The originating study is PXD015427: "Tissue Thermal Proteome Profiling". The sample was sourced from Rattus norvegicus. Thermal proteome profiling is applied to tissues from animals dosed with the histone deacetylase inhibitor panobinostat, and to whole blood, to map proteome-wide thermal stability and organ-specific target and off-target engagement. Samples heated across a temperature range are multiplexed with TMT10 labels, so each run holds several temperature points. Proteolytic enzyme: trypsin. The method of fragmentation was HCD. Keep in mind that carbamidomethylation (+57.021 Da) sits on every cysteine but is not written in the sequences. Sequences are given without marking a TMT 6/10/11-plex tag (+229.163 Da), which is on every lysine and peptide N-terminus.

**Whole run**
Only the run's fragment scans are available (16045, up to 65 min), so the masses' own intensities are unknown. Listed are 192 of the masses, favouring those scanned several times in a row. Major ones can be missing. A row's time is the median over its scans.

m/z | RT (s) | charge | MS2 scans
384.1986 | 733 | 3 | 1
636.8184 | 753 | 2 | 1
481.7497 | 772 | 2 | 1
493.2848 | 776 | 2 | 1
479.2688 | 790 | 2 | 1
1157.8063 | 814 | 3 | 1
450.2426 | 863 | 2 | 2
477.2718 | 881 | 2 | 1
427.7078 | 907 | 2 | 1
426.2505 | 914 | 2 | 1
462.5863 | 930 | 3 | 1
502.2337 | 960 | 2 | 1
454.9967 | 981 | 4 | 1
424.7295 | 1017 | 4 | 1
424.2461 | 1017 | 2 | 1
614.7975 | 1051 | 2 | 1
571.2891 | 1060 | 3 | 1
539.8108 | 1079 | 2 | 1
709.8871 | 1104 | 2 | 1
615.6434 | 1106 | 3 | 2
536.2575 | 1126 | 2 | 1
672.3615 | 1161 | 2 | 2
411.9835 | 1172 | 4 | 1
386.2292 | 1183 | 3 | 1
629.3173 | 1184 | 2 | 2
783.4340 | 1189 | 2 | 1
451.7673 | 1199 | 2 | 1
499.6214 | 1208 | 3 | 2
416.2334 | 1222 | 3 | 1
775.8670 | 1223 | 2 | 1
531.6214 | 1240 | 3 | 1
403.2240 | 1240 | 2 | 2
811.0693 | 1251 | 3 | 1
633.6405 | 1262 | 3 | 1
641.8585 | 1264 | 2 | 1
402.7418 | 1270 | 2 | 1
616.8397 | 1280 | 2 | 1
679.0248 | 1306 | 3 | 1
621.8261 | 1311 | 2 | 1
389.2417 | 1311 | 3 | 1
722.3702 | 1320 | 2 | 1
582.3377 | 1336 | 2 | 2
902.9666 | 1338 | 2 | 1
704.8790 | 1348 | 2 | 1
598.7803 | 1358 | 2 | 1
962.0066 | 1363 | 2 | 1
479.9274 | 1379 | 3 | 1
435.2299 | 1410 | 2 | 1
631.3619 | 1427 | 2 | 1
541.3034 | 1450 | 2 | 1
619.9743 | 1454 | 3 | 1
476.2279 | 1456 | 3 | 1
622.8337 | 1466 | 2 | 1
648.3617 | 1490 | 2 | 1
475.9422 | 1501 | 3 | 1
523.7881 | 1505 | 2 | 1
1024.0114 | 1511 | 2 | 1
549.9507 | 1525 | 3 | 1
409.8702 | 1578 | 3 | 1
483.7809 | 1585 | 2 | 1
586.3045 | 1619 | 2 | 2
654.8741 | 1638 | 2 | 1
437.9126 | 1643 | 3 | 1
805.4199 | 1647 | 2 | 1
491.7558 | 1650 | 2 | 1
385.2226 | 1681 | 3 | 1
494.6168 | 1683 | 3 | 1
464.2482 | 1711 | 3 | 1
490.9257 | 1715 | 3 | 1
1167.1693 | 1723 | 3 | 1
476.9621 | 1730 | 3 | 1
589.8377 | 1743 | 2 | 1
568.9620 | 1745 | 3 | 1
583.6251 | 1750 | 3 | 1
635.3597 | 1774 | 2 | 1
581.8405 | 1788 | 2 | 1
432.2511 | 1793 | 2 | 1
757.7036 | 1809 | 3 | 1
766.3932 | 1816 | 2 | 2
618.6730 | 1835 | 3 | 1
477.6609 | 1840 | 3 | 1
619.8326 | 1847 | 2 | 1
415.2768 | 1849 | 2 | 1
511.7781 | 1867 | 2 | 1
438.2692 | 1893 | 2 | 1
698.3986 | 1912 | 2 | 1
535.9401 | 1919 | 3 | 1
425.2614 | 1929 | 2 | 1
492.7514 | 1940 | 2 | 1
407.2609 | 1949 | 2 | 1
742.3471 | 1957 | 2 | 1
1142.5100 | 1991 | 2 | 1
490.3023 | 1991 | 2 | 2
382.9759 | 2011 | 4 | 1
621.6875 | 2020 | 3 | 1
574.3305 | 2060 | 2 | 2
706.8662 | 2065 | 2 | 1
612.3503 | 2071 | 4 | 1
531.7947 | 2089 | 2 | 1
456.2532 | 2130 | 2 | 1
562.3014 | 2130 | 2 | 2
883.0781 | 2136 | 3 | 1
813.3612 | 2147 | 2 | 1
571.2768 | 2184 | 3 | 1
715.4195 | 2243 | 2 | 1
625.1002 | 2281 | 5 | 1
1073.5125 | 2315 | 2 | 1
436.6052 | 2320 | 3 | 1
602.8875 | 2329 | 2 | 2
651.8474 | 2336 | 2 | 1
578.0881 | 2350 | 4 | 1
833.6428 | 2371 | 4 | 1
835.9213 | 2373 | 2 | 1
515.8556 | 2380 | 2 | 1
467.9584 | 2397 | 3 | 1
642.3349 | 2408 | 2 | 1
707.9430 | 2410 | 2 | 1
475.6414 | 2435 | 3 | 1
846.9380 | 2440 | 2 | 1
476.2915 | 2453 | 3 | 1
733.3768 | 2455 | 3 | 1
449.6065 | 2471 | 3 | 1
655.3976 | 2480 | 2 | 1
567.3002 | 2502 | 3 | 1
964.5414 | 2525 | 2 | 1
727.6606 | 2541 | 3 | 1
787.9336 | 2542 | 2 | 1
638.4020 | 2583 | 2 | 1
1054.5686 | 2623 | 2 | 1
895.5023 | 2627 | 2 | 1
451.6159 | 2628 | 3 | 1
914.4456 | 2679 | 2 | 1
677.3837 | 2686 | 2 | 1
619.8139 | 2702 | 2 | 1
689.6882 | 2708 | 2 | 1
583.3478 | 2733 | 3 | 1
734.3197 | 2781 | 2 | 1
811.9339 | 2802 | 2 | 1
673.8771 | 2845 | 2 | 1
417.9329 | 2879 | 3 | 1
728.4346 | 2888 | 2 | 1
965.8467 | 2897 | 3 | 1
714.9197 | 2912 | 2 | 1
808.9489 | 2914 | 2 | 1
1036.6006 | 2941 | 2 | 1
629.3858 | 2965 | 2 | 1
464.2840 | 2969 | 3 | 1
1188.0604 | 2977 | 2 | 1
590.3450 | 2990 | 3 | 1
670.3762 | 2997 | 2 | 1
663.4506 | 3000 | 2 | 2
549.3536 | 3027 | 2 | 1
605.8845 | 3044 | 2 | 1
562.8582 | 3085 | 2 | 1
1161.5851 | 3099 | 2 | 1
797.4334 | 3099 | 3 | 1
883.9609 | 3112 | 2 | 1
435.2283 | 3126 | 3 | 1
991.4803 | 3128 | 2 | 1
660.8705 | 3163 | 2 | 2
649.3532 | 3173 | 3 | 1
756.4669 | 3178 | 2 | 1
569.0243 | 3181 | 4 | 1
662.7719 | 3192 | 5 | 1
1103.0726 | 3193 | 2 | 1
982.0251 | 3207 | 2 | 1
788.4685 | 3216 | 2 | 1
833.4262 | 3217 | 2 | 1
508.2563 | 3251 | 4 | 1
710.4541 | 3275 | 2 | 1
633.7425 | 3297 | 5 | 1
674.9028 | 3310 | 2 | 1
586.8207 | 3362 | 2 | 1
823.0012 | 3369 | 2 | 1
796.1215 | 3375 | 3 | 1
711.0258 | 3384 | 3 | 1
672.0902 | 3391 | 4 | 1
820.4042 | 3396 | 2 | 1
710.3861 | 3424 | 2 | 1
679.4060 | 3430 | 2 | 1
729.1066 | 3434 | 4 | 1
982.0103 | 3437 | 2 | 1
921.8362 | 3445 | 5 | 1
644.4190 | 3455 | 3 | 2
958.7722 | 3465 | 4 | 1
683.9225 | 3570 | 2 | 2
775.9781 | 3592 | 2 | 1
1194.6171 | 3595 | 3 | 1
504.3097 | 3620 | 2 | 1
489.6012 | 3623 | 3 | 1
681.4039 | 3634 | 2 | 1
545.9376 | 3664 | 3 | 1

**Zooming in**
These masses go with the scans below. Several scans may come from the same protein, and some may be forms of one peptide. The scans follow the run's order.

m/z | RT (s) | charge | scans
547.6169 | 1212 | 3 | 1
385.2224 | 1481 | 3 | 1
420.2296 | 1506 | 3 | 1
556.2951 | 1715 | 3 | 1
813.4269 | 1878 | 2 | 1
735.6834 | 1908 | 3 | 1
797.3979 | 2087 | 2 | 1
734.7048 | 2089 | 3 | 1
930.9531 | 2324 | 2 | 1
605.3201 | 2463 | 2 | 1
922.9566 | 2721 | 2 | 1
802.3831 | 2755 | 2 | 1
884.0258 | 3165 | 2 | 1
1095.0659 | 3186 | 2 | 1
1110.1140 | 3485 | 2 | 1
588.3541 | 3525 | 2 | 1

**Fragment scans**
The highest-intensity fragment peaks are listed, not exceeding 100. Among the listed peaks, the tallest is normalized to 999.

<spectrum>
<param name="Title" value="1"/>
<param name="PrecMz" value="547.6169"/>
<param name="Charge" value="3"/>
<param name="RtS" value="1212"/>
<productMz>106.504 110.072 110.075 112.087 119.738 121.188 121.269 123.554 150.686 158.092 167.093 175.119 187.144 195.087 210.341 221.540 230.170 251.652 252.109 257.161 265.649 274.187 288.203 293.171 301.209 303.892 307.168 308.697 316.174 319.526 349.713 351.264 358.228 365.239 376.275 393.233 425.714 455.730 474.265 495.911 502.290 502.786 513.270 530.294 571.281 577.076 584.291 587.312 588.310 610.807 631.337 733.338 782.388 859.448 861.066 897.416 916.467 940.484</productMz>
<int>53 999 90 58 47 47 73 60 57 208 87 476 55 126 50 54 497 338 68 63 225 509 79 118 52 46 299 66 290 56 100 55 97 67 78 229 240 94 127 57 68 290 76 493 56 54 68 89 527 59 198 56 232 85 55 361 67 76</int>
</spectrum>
Interpreted peaks: 175.119 y1+ +R, 274.187 y2+ +V, 474.265 y4+ +AE, 588.310 y5+ +N, 782.388 y7+ +GH, 897.416 y8+ +N(+0.98), 393.233 b1+ +Y, 530.294 b2+ +H, 265.649 b2++, 631.337 b3+ +T, 316.174 b3++, 859.448 b5+ +IN(+0.98), 916.467 b6+ +G, 584.291 b8++ +HN, 158.092 y1-NH3+, 257.161 y2-NH3+, 571.281 y5-NH3+, 307.168 b3-H2O++, 610.807 b9-H2O++, 365.239 a1+, 167.093 int GH-CO, 195.087 int GH, 252.109 int HN, 110.072 imm(H), 112.087 imm(R-NH3), 230.170 cleaved tag
Call: YHTIN(+0.98)GHNAEVR
Probability: 0.99
Protein: Heterogeneous nuclear ribonucleoproteins A2/B1 (Hnrnpa2b1, A7VJC2)

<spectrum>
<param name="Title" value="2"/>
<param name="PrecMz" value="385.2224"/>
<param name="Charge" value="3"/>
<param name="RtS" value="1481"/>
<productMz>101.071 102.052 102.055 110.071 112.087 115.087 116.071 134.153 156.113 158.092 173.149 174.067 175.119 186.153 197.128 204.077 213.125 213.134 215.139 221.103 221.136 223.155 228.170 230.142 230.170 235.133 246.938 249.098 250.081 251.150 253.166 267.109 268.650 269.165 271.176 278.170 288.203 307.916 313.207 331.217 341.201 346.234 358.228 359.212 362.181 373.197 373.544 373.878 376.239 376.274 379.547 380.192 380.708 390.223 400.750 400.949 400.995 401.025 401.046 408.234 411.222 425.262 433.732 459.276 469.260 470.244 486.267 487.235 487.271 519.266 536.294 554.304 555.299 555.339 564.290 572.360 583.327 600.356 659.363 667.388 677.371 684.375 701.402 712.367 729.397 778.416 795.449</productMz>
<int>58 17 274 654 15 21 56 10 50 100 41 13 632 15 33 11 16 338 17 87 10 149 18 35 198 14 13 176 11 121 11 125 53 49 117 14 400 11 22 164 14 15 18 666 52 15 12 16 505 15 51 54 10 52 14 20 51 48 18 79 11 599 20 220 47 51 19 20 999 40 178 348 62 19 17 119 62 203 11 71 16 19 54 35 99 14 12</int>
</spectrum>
Interpreted peaks: 175.119 y1+ +R, 288.203 y2+ +I, 425.262 y3+ +H, 213.134 y3++, 554.304 y4+ +E, 667.388 y5+ +L, 795.449 y6+ +Q, 359.212 b1+ +E, 487.271 b2+ +Q, 600.356 b3+ +L, 729.397 b4+ +E, 433.732 b5++ +H, 158.092 y1-NH3+, 271.176 y2-NH3+, 408.234 y3-NH3+, 536.294 y4-H2O+, 268.650 y4-H2O++, 778.416 y6-NH3+, 469.260 b2-H2O+, 470.244 b2-NH3+, 583.327 b3-NH3+, 712.367 b4-NH3+, 331.217 a1+, 459.276 a2+, 572.360 a3+, 701.402 a4+, 379.547 precursor-NH3+++, 223.155 int HI-CO, 249.098 int EH-H2O, 251.150 int HI, 267.109 int EH, 362.181 int LEH-H2O, 380.192 int LEH, 101.071 imm(Q), 102.055 imm(E), 110.071 imm(H), 112.087 imm(R-NH3), 230.170 cleaved tag
Call: EQLEHIR
Probability: 0.90
Also possible: EQIEHLR 0.05
Mass alone cannot separate the I and L versions.
Protein: Tyrosine-protein kinase CSK (Csk, P32577)

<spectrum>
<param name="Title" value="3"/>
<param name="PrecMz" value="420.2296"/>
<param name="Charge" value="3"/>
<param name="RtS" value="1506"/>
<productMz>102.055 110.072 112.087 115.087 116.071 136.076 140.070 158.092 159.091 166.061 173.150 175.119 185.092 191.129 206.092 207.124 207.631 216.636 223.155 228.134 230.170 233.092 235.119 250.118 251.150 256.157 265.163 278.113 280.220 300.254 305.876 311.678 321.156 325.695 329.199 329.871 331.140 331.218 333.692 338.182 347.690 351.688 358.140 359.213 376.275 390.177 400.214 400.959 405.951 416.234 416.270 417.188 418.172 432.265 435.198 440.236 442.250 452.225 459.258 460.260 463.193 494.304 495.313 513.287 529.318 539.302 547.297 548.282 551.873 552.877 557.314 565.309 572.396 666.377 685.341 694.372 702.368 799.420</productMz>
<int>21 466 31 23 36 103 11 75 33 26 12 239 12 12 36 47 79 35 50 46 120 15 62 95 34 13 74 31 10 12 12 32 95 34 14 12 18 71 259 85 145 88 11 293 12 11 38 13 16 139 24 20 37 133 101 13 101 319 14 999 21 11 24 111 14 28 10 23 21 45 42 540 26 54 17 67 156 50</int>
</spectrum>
Interpreted peaks: 175.119 y1+ +R, 338.182 y2+ +Y, 452.225 y3+ +N, 565.309 y4+ +I, 702.368 y5+ +H, 351.688 y5++, 799.420 y6+ +P, 400.214 y6++, 359.213 b1+ +E, 460.260 b2+ +T, 557.314 b3+ +P, 694.372 b4+ +H, 347.690 b4++, 158.092 y1-NH3+, 321.156 y2-NH3+, 435.198 y3-NH3+, 547.297 y4-H2O+, 548.282 y4-NH3+, 685.341 y5-NH3+, 442.250 b2-H2O+, 539.302 b3-H2O+, 331.218 a1+, 432.265 a2+, 529.318 a3+, 666.377 a4+, 207.124 int PH-CO, 223.155 int HI-CO, 228.134 int IN, 235.119 int PH, 250.118 int NY-CO, 251.150 int HI, 278.113 int NY, 102.055 imm(E), 110.072 imm(H), 112.087 imm(R-NH3), 136.076 imm(Y), 230.170 cleaved tag
Call: ETPHINYR
Probability: 0.99
Protein: RNA binding motif protein 6 (Rbm6, A0A8I6A326)

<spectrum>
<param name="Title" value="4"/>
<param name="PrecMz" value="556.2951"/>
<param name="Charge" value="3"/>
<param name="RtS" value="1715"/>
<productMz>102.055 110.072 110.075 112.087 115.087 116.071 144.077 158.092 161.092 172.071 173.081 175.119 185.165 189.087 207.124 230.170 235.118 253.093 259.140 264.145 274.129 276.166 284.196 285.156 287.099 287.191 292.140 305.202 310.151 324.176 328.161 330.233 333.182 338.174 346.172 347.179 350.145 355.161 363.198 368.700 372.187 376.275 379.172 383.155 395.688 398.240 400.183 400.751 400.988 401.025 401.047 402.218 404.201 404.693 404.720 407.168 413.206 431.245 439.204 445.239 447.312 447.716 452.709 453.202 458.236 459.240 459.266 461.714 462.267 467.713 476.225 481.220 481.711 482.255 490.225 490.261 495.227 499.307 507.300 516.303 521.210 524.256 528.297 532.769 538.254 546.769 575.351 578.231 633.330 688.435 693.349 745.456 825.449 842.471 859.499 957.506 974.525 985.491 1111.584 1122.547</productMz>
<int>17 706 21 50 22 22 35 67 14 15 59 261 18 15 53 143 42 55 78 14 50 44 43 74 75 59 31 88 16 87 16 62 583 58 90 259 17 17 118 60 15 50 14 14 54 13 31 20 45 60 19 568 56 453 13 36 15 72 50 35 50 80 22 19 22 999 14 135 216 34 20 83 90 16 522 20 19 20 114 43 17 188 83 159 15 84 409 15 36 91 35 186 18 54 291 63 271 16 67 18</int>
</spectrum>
Interpreted peaks: 175.119 y1+ +R, 276.166 y2+ +T, 363.198 y3+ +S, 462.267 y4+ +V, 575.351 y5+ +I, 688.435 y6+ +I, 745.456 y7+ +G, 859.499 y8+ +N, 974.525 y9+ +D, 1111.584 y10+ +H, 633.330 y12++ +GP, 287.191 b1+ +G, 402.218 b2+ +N(+0.98), 459.240 b3+ +G, 693.349 b5+ +PH, 347.179 b5++, 404.693 b6++ +D, 461.714 b7++ +N, 490.225 b8++ +G, 546.769 b9++ +I, 158.092 y1-NH3+, 259.140 y2-NH3+, 346.172 y3-NH3+, 445.239 y4-NH3+, 842.471 y8-NH3+, 957.506 y9-NH3+, 338.174 b5-H2O++, 395.688 b6-H2O++, 452.709 b7-H2O++, 453.202 b7-NH3++, 481.220 b8-H2O++, 481.711 b8-NH3++, 538.254 b9-NH3++, 431.245 a3+, 144.077 int NG-CO, 161.092 int ST-CO, 172.071 int NG, 189.087 int ST, 207.124 int PH-CO, 235.118 int PH, 253.093 int HD, 284.196 int GII, 285.156 int NGI, 287.099 int DNG, 292.140 int GPH, 350.145 int PHD, 398.240 int NGII, 400.183 int DNGI, 407.168 int N(+0.98)GPH, 521.210 int PHDNG, 110.072 imm(H), 112.087 imm(R-NH3), 230.170 cleaved tag
Call: GN(+0.98)GPHDNGIIVSTR
Probability: 0.99
Protein: Plexin-B2 (Plxnb2, A6K7K6)

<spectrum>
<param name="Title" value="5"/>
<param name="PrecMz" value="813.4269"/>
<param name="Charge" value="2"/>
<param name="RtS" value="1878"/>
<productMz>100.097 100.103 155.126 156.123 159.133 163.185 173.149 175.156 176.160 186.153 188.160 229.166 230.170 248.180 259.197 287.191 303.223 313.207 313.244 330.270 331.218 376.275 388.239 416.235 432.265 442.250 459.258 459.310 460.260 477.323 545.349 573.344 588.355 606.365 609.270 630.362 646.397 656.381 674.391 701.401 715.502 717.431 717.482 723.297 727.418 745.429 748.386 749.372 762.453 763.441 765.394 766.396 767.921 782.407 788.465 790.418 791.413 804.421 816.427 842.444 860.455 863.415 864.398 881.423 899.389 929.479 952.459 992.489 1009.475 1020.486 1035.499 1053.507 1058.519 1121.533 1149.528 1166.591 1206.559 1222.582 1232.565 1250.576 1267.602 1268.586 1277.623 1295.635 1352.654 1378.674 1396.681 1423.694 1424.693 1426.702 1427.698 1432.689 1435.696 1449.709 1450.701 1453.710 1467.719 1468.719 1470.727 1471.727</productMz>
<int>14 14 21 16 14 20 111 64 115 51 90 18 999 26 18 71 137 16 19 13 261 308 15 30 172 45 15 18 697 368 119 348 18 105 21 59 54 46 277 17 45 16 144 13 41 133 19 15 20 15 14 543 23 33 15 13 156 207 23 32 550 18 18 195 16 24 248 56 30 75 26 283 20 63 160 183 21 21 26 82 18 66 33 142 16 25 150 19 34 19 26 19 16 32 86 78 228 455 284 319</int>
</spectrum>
Interpreted peaks: 376.275 y1+ +K, 477.323 y2+ +T, 606.365 y3+ +E, 766.396 y4+ +C, 881.423 y5+ +D, 952.459 y6+ +A, 1053.507 y7+ +T, 1166.591 y8+ +L, 1295.635 y9+ +E, 331.218 b1+ +T, 460.260 b2+ +E, 573.344 b3+ +L, 674.391 b4+ +T, 745.429 b5+ +A, 860.455 b6+ +D, 1020.486 b7+ +C, 1149.528 b8+ +E, 1250.576 b9+ +T, 459.310 y2-H2O+, 588.355 y3-H2O+, 748.386 y4-H2O+, 749.372 y4-NH3+, 863.415 y5-H2O+, 864.398 y5-NH3+, 1035.499 y7-H2O+, 1277.623 y9-H2O+, 442.250 b2-H2O+, 656.381 b4-H2O+, 727.418 b5-H2O+, 842.444 b6-H2O+, 1232.565 b9-H2O+, 303.223 a1+, 432.265 a2+, 545.349 a3+, 646.397 a4+, 717.431 a5+, 992.489 a7+, 1121.533 a8+, 1222.582 a9+, 804.421 precursor-H2O++, 230.170 cleaved tag
Call: TELTADCETK
Probability: 0.99
Protein: T-kininogen 2 (P08932) (or a close relative)

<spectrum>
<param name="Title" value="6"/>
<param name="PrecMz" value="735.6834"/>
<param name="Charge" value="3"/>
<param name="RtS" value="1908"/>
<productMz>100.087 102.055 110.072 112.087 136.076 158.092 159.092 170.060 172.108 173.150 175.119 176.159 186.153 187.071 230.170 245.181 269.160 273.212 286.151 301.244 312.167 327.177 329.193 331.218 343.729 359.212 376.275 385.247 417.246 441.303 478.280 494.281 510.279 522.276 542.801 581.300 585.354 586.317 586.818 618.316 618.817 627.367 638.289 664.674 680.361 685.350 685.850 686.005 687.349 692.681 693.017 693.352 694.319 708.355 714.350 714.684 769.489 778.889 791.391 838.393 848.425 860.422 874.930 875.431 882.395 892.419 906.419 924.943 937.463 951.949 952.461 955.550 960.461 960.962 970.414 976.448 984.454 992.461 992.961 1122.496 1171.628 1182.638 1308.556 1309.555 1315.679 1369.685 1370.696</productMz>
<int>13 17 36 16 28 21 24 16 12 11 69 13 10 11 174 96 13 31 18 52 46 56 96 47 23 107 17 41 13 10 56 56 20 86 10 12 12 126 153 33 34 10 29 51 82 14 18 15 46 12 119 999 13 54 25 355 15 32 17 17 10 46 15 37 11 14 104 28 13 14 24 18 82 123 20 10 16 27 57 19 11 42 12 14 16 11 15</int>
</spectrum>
Interpreted peaks: 175.119 y1+ +R, 329.193 y3+ +PG, 343.729 y4++ +K, 417.246 y5++ +M(+15.99), 510.279 y7++ +GE, 618.316 y9++ +SE, 359.212 b1+ +E, 522.276 b2+ +Y, 708.355 b3+ +W, 970.414 b5+ +M(+15.99)D, 158.092 y1-NH3+, 312.167 y3-NH3+, 769.489 y5-CH4SO+, 385.247 y5-CH4SO++, 955.550 y7-CH4SO+, 478.280 y7-CH4SO++, 1171.628 y9-CH4SO+, 586.317 y9-CH4SO++, 791.391 b4-CH4SO+, 906.419 b5-CH4SO+, 1122.496 b7-CH4SO+, 1308.556 b9-CH4SO+, 331.218 a1+, 494.281 a2+, 680.361 a3+, 714.350 precursor-CH4SO+++, 102.055 imm(E), 112.087 imm(R-NH3), 136.076 imm(Y), 159.092 imm(W), 230.170 cleaved tag, 586.818 y9-CH4SO++ M+1, 618.817 y9++ M+1, 1309.555 b9-CH4SO+ M+1
Call: EYWM(+15.99)DSEGEM(+15.99)KPGR
Probability: 0.99
Protein: Activated RNA polymerase II transcriptional coactivator p15 (Sub1, Q63396)

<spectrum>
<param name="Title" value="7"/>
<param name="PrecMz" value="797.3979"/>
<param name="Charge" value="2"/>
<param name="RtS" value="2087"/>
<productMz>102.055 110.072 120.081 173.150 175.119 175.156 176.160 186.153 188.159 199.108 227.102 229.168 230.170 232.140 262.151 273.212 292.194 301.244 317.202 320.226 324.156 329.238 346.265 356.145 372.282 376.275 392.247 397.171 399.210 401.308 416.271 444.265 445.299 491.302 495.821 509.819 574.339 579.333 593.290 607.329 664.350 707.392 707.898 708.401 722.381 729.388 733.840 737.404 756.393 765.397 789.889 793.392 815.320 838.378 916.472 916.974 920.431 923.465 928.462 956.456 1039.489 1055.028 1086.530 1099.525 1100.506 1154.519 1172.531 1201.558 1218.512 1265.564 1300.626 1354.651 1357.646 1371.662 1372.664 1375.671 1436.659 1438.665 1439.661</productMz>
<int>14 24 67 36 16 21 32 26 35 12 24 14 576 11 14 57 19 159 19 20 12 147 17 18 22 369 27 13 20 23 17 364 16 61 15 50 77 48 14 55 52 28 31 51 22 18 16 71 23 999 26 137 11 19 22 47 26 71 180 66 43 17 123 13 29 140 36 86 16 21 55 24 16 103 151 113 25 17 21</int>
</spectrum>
Interpreted peaks: 376.275 y1+ +K, 491.302 y2+ +D, 1265.564 y8+, 329.238 b1+ +V, 444.265 b2+ +D, 607.329 b3+ +Y, 664.350 b4+ +G, 793.392 b5+ +E, 956.456 b6+ +Y, 1218.512 b8+ +M(+15.99)D, 574.339 y3-CH4SO+, 737.404 y4-CH4SO+, 923.465 y6-CH4SO+, 1086.530 y7-CH4SO+, 1201.558 y8-CH4SO+, 1039.489 b7-CH4SO+, 1154.519 b8-CH4SO+, 301.244 a1+, 416.271 a2+, 579.333 a3+, 765.397 a5+, 928.462 a6+, 102.055 imm(E), 230.170 cleaved tag
Call: VDYGEYM(+15.99)DK
Probability: 0.99
Protein: Single-stranded DNA-binding protein, mitochondrial (Ssbp1, P28042)

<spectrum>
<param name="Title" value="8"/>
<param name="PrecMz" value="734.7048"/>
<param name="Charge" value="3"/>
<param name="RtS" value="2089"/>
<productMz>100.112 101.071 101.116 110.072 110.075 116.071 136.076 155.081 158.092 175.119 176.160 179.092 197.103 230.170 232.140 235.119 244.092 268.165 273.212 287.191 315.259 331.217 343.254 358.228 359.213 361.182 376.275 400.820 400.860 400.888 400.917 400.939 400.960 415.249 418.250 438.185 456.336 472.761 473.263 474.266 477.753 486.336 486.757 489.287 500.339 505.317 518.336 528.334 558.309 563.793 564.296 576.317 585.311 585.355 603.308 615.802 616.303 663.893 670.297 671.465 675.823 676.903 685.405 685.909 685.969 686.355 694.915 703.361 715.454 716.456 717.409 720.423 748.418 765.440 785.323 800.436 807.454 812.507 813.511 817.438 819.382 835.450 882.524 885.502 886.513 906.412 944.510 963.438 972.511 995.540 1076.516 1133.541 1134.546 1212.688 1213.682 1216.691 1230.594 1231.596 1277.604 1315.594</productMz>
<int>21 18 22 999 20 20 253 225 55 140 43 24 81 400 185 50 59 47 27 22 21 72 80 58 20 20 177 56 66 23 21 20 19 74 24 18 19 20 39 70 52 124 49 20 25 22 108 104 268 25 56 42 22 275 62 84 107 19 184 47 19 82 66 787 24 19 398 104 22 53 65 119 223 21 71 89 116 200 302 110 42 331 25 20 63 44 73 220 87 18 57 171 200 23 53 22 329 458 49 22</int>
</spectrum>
Interpreted peaks: 175.119 y1+ +R, 232.140 y2+ +G, 361.182 y3+ +E, 474.266 y4+ +I, 603.308 y5+ +E, 819.382 y7+ +SE, 906.412 y8+ +S, 963.438 y9+ +G, 1076.516 y10+ +L, 1133.541 y11+ +G, 1230.594 y12+ +P, 615.802 y12++, 287.191 b1+ +G, 358.228 b2+ +A, 415.249 b3+ +G, 528.334 b4+ +L, 585.355 b5+ +G, 748.418 b6+ +Y, 835.450 b7+ +S, 972.511 b8+ +H, 486.757 b8++, 563.793 b10++ +PG, 158.092 y1-NH3+, 675.823 y13-NH3++, 817.438 b7-H2O+, 477.753 b8-H2O++, 500.339 a4+, 720.423 a6+, 807.454 a7+, 944.510 a8+, 268.165 int PGL, 110.072 imm(H), 136.076 imm(Y), 230.170 cleaved tag, 616.303 y12++ M+1, 1134.546 y11+ M+1, 1231.596 y12+ M+1
Call: GAGLGYSHPGLGSSEEIEGR
Probability: 0.99
Protein: RNA binding motif protein 6 (Rbm6, A0A8I6A326)

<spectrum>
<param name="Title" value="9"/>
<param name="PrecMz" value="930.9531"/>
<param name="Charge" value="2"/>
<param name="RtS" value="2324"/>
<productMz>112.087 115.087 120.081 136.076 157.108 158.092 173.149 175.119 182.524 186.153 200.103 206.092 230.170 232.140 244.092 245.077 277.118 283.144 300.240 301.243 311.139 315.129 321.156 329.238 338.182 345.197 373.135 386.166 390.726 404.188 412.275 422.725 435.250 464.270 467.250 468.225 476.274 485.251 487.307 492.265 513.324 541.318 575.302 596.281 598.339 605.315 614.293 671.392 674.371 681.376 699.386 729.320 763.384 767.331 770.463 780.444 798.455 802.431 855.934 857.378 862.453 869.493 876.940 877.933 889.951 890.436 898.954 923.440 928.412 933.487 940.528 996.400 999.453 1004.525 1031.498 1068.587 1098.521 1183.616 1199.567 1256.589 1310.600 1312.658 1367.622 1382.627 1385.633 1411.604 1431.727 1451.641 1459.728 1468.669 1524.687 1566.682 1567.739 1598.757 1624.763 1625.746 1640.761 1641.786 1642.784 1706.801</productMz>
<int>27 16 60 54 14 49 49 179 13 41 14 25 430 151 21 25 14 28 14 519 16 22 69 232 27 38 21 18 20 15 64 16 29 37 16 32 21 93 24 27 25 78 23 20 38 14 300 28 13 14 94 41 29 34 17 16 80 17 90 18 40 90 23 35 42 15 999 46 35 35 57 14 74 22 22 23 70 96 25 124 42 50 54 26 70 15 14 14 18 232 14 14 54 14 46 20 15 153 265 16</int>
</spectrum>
Interpreted peaks: 175.119 y1+ +R, 338.182 y2+ +Y, 485.251 y3+ +F, 614.293 y4+ +E, 729.320 y5+ +D, 857.378 y6+ +Q, 928.412 y7+ +A, 999.453 y8+ +A, 1098.521 y9+ +V, 1199.567 y10+ +T, 1256.589 y11+ +G, 1385.633 y12+ +E, 329.238 b1+ +V, 476.274 b2+ +M(+15.99), 605.315 b3+ +E, 763.384 b5+ +GT, 862.453 b6+ +V, 933.487 b7+ +A, 1004.525 b8+ +A, 157.108 y1-H2O+, 158.092 y1-NH3+, 321.156 y2-NH3+, 468.225 y3-NH3+, 596.281 y4-H2O+, 1367.622 y12-H2O+, 1468.669 y13-CH4SO+, 412.275 b2-CH4SO+, 541.318 b3-CH4SO+, 598.339 b4-CH4SO+, 699.386 b5-CH4SO+, 798.455 b6-CH4SO+, 869.493 b7-CH4SO+, 940.528 b8-CH4SO+, 1068.587 b9-CH4SO+, 1183.616 b10-CH4SO+, 1312.658 b11-CH4SO+, 1459.728 b12-CH4SO+, 301.243 a1+, 898.954 precursor-CH4SO++, 315.129 int AQD, 373.135 int QDE, 386.166 int AAQD, 112.087 imm(R-NH3), 120.081 imm(F), 136.076 imm(Y), 230.170 cleaved tag
Call: VM(+15.99)EGTVAAQDEFYR
Probability: 0.99
Protein: Tyrosine-protein kinase CSK (Csk, P32577)

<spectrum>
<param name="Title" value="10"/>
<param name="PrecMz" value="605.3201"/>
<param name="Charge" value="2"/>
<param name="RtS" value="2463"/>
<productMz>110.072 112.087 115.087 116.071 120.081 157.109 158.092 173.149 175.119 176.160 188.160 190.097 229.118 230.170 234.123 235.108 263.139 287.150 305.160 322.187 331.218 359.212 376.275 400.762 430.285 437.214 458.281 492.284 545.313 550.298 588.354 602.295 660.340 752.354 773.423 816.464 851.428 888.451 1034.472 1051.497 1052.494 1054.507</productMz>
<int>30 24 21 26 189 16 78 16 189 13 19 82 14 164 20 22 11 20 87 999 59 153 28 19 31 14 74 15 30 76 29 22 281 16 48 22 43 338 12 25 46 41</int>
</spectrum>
Interpreted peaks: 175.119 y1+ +R, 322.187 y2+ +F, 437.214 y3+ +D, 550.298 y4+ +L, 752.354 y6+ +SD, 851.428 y7+ +V, 359.212 b1+ +E, 458.281 b2+ +V, 545.313 b3+ +S, 660.340 b4+ +D, 773.423 b5+ +L, 888.451 b6+ +D, 157.109 y1-H2O+, 158.092 y1-NH3+, 305.160 y2-NH3+, 331.218 a1+, 430.285 a2+, 229.118 int DL, 112.087 imm(R-NH3), 120.081 imm(F), 230.170 cleaved tag
Call: EVSDLDFR
Probability: 0.99
Protein: RNA binding motif protein 6 (Rbm6, A0A8I6A326)

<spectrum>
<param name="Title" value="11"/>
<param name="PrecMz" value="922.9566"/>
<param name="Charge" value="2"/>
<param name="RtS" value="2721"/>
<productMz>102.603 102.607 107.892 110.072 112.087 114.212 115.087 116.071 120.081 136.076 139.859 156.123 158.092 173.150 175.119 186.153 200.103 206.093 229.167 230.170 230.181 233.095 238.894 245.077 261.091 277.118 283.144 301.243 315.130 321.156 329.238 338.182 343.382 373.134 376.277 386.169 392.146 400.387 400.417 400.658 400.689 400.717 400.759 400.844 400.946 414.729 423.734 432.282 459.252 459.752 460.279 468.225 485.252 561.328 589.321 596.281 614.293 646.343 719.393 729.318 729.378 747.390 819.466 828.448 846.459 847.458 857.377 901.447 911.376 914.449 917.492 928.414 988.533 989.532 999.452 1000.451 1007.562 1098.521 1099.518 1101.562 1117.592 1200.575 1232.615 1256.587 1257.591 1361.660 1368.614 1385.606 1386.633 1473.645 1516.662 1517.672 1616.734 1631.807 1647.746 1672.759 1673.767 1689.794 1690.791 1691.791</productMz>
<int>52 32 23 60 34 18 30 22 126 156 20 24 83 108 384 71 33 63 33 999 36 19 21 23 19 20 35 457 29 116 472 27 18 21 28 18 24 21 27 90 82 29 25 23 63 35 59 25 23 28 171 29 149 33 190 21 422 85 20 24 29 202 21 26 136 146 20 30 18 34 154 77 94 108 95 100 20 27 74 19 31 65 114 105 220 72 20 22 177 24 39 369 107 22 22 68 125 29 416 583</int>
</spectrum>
Against scan 9, the neutral mass is about 15.99 Da lighter. Shared peaks include that scan's y3+, y4+, y5+, y6+, y7+, y8+, y9+ and y11+. Shifted by that mass: that scan's b2+ to 460.279, b3+ to 589.321, b5+ to 747.390, b6+ to 846.459, b7+ to 917.492.
Interpreted peaks: 175.119 y1+ +R, 338.182 y2+ +Y, 485.252 y3+ +F, 614.293 y4+ +E, 729.318 y5+ +D, 857.377 y6+ +Q, 928.414 y7+ +A, 999.452 y8+ +A, 1098.521 y9+ +V, 1256.587 y11+ +GT, 1516.662 y13+ +ME, 329.238 b1+ +V, 460.279 b2+ +M, 589.321 b3+ +E, 646.343 b4+ +G, 747.390 b5+ +T, 846.459 b6+ +V, 917.492 b7+ +A, 988.533 b8+ +A, 158.092 y1-NH3+, 321.156 y2-NH3+, 468.225 y3-NH3+, 596.281 y4-H2O+, 1368.614 y12-NH3+, 729.378 b5-H2O+, 828.448 b6-H2O+, 301.243 a1+, 432.282 a2+, 561.328 a3+, 719.393 a5+, 914.449 precursor-NH3++, 200.103 int AQ, 233.095 int ME-CO, 245.077 int DE, 261.091 int ME, 277.118 int EF, 315.130 int AQD, 373.134 int QDE, 386.169 int AAQD, 392.146 int DEF, 112.087 imm(R-NH3), 120.081 imm(F), 136.076 imm(Y), 230.170 cleaved tag, 847.458 b6+ M+1, 989.532 b8+ M+1, 1000.451 y8+ M+1
Call: VMEGTVAAQDEFYR
Probability: 0.99
Protein: Tyrosine-protein kinase CSK (Csk, P32577)

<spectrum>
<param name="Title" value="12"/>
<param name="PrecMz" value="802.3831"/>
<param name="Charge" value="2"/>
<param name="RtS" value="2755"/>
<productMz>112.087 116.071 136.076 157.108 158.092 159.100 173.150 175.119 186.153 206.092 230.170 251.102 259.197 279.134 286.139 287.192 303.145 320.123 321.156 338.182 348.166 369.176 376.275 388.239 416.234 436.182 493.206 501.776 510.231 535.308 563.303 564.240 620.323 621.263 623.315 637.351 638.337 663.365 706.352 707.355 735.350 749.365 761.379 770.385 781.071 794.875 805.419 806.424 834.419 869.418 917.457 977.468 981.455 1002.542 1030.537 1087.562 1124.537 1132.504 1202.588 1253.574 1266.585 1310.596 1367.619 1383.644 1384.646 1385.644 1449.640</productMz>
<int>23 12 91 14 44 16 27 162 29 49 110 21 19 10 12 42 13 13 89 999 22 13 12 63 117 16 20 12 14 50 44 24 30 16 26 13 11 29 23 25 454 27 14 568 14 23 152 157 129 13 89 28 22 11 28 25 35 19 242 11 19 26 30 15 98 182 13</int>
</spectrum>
Interpreted peaks: 175.119 y1+ +R, 338.182 y2+ +Y, 510.231 y4+ +GD, 623.315 y5+ +L, 869.418 y7+ +VM(+15.99), 287.192 b1+ +G, 416.234 b2+ +E, 563.303 b3+ +F, 620.323 b4+ +G, 735.350 b5+ +D, 834.419 b6+ +V, 981.455 b7+ +M(+15.99), 1266.585 b10+ +LGD, 157.108 y1-H2O+, 158.092 y1-NH3+, 321.156 y2-NH3+, 436.182 y3-NH3+, 493.206 y4-NH3+, 706.352 y6-CH4SO+, 805.419 y7-CH4SO+, 977.468 y9-CH4SO+, 1124.537 y10-CH4SO+, 1253.574 y11-CH4SO+, 917.457 b7-CH4SO+, 1030.537 b8-CH4SO+, 1087.562 b9-CH4SO+, 1202.588 b10-CH4SO+, 259.197 a1+, 388.239 a2+, 535.308 a3+, 707.355 a5+, 806.424 a6+, 770.385 precursor-CH4SO++, 286.139 int LGD, 320.123 int FGD, 112.087 imm(R-NH3), 136.076 imm(Y), 230.170 cleaved tag
Call: GEFGDVM(+15.99)LGDYR
Probability: 0.99
Protein: Tyrosine-protein kinase CSK (Csk, P32577)

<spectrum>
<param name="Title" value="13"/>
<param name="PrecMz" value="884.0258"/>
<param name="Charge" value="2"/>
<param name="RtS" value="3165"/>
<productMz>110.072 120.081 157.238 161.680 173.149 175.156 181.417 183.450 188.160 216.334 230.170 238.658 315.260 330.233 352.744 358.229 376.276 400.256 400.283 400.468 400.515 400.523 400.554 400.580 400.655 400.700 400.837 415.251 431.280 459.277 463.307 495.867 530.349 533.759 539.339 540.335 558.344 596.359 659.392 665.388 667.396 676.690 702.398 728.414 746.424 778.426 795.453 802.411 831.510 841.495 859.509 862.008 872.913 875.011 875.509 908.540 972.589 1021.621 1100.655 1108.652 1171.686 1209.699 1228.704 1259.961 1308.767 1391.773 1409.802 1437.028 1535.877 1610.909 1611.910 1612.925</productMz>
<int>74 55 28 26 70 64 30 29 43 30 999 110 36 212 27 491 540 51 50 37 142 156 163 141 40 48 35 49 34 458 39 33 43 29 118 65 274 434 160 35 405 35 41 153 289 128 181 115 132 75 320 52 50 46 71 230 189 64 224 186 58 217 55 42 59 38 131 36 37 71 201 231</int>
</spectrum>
Interpreted peaks: 376.276 y1+ +K, 539.339 y2+ +Y, 596.359 y3+ +G, 667.396 y4+ +A, 795.453 y5+ +Q, 908.540 y6+ +L, 1021.621 y7+ +L, 1108.652 y8+ +S, 1209.699 y9+ +T, 1308.767 y10+ +V, 1409.802 y11+ +T, 358.229 b1+ +Q, 459.277 b2+ +T, 558.344 b3+ +V, 659.392 b4+ +T, 746.424 b5+ +S, 859.509 b6+ +L, 972.589 b7+ +L, 1100.655 b8+ +Q, 1171.686 b9+ +A, 1228.704 b10+ +G, 1391.773 b11+ +Y, 778.426 y5-NH3+, 540.335 b3-H2O+, 728.414 b5-H2O+, 841.495 b6-H2O+, 330.233 a1+, 431.280 a2+, 530.349 a3+, 831.510 a6+, 875.011 precursor-H2O++, 875.509 precursor-NH3++, 230.170 cleaved tag
Call: QTVTSLLQAGYK
Probability: 0.99
Protein: Prothrombin (F2, P18292)

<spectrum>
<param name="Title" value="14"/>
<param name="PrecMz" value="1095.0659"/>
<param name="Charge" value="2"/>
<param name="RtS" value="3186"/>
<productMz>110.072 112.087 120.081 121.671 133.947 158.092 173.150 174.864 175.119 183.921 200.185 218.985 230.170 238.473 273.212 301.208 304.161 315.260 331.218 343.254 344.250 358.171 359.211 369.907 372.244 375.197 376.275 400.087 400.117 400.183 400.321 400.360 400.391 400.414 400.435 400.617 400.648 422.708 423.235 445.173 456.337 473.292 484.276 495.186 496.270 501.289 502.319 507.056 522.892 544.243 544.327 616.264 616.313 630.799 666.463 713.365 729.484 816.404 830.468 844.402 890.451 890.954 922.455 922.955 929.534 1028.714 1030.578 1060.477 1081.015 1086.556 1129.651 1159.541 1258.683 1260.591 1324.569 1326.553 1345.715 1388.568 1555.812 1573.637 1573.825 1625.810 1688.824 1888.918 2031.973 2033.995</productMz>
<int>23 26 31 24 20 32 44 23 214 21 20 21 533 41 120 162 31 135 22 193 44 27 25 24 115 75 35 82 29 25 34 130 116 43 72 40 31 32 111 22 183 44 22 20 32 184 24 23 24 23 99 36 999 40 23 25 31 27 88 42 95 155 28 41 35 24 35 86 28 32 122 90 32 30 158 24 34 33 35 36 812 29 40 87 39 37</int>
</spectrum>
Interpreted peaks: 175.119 y1+ +R, 304.161 y2+ +E, 375.197 y3+ +A, 830.468 y8+, 929.534 y9+ +V, 1030.578 y10+ +T, 1129.651 y11+ +V, 1258.683 y12+ +E, 1345.715 y13+ +S, 1573.825 y15+ +PM, 1688.824 y16+ +D, 1888.918 y18+ +AE, 301.208 b1+ +A, 372.244 b2+ +A, 501.289 b3+ +E, 616.313 b4+ +D, 713.365 b5+ +P, 844.402 b6+ +M, 1060.477 b8+ +SE, 1159.541 b9+ +V, 1260.591 b10+ +T, 158.092 y1-NH3+, 358.171 y3-NH3+, 1555.812 y15-H2O+, 273.212 a1+, 344.250 a2+, 473.292 a3+, 816.404 a6+, 1086.556 precursor-NH3++, 445.173 int PMSE, 544.243 int PMSEV, 112.087 imm(R-NH3), 230.170 cleaved tag
Call: AAEDPMSEVTVGVSVLAER
Probability: 0.99
Protein: Protein kinase C delta type (Prkcd, P09215)

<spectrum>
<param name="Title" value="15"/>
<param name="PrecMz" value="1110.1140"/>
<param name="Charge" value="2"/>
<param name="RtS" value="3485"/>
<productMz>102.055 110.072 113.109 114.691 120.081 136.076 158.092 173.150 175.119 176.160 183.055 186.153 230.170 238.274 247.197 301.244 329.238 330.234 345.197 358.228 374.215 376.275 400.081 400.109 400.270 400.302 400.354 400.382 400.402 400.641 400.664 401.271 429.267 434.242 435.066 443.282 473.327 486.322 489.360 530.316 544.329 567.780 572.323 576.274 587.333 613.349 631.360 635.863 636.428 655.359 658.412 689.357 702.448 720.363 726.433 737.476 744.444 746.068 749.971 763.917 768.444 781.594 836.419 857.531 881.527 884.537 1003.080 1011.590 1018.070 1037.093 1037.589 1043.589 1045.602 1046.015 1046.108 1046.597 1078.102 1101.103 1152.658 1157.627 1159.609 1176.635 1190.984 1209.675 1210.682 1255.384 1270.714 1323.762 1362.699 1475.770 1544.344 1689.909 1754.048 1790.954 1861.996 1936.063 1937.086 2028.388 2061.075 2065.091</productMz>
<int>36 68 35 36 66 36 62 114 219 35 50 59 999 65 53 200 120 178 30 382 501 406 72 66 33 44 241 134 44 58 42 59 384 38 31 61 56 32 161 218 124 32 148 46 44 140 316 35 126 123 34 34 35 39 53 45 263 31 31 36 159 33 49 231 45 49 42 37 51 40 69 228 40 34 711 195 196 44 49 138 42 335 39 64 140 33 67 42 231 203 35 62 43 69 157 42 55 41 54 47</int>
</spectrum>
Interpreted peaks: 175.119 y1+ +R, 374.215 y3+ +QA, 576.274 y5+ +SD, 689.357 y6+ +L, 836.419 y7+ +F, 1176.635 y10+ +NII, 1362.699 y12+ +AD, 1475.770 y13+ +I, 1689.909 y15+ +TI, 1790.954 y16+ +T, 1861.996 y17+ +A, 358.228 b1+ +Q, 429.267 b2+ +A, 530.316 b3+ +T, 631.360 b4+ +T, 744.444 b5+ +I, 857.531 b6+ +I, 1043.589 b8+ +AD, 1157.627 b9+ +N, 1270.714 b10+ +I, 158.092 y1-NH3+, 1159.609 y10-NH3+, 613.349 b4-H2O+, 726.433 b5-H2O+, 330.234 a1+, 401.271 a2+, 1101.103 precursor-H2O++, 120.081 imm(F), 230.170 cleaved tag
Call: QATTIIADNIIFLSDQAR
Probability: 0.99
Protein: Single-stranded DNA-binding protein, mitochondrial (Ssbp1, P28042)

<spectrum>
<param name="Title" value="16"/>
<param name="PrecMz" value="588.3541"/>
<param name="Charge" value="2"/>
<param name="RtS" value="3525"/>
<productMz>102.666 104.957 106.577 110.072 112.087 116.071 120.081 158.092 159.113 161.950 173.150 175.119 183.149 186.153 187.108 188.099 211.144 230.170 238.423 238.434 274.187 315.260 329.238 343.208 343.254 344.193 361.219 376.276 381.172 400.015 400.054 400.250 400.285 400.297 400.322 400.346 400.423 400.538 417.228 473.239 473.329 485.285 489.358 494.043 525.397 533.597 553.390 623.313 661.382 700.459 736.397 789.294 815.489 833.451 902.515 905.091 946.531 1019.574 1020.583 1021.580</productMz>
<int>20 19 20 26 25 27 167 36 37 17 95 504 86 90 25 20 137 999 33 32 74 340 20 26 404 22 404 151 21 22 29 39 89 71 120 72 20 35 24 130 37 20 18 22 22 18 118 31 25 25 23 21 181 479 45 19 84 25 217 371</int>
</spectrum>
Interpreted peaks: 175.119 y1+ +R, 274.187 y2+ +V, 361.219 y3+ +S, 623.313 y5+ +FD, 736.397 y6+ +L, 833.451 y7+ +P, 417.228 y7++, 343.254 b1+ +L, 553.390 b3+ +PL, 700.459 b4+ +F, 815.489 b5+ +D, 902.515 b6+ +S, 158.092 y1-NH3+, 343.208 y3-H2O+, 344.193 y3-NH3+, 315.260 a1+, 525.397 a3+, 159.113 int SV-CO, 183.149 int PL-CO, 187.108 int SV, 211.144 int PL, 473.239 int PLFD, 112.087 imm(R-NH3), 120.081 imm(F), 230.170 cleaved tag
Call: LPLFDSVR
Probability: 0.99
Protein: Integrator complex subunit 1 (Ints1, F1M8D7)

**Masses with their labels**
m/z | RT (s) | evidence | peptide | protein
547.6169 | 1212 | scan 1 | YHTIN(+0.98)GHNAEVR | Hnrnpa2b1
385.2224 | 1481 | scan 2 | EQLEHIR | Csk
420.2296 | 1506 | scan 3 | ETPHINYR | Rbm6
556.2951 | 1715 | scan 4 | GN(+0.98)GPHDNGIIVSTR | Plxnb2
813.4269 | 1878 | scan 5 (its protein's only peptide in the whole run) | TELTADCETK | T-kininogen 2 (P08932) (or a close relative) (rests on one peptide)
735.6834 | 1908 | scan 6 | EYWM(+15.99)DSEGEM(+15.99)KPGR | Sub1
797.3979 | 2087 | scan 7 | VDYGEYM(+15.99)DK | Ssbp1
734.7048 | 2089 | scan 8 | GAGLGYSHPGLGSSEEIEGR | Rbm6
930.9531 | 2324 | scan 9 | VM(+15.99)EGTVAAQDEFYR | Csk
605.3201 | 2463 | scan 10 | EVSDLDFR | Rbm6
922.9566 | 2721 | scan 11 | VMEGTVAAQDEFYR | Csk
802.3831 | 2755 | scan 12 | GEFGDVM(+15.99)LGDYR | Csk
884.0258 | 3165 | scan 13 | QTVTSLLQAGYK | F2
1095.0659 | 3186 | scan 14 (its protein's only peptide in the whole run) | AAEDPMSEVTVGVSVLAER | Prkcd (rests on one peptide)
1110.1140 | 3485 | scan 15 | QATTIIADNIIFLSDQAR | Ssbp1
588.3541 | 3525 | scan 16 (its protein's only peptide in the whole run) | LPLFDSVR | Ints1 (rests on one peptide)

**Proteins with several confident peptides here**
- Scans 2, 9, 11 and 12: 3 peptides of Tyrosine-protein kinase CSK (Csk, P32577). These scans cover residues 172-185, 204-215 and 438-444 of its 450 residues.
- Scans 3, 8 and 10: 3 peptides of RNA binding motif protein 6 (Rbm6, A0A8I6A326). These scans cover residues 150-157, 220-227 and 1065-1084 of its 1120 residues.
- Scans 7 and 15: 2 peptides of Single-stranded DNA-binding protein, mitochondrial (Ssbp1, P28042). These scans cover residues 114-122 and 128-145 of its 151 residues.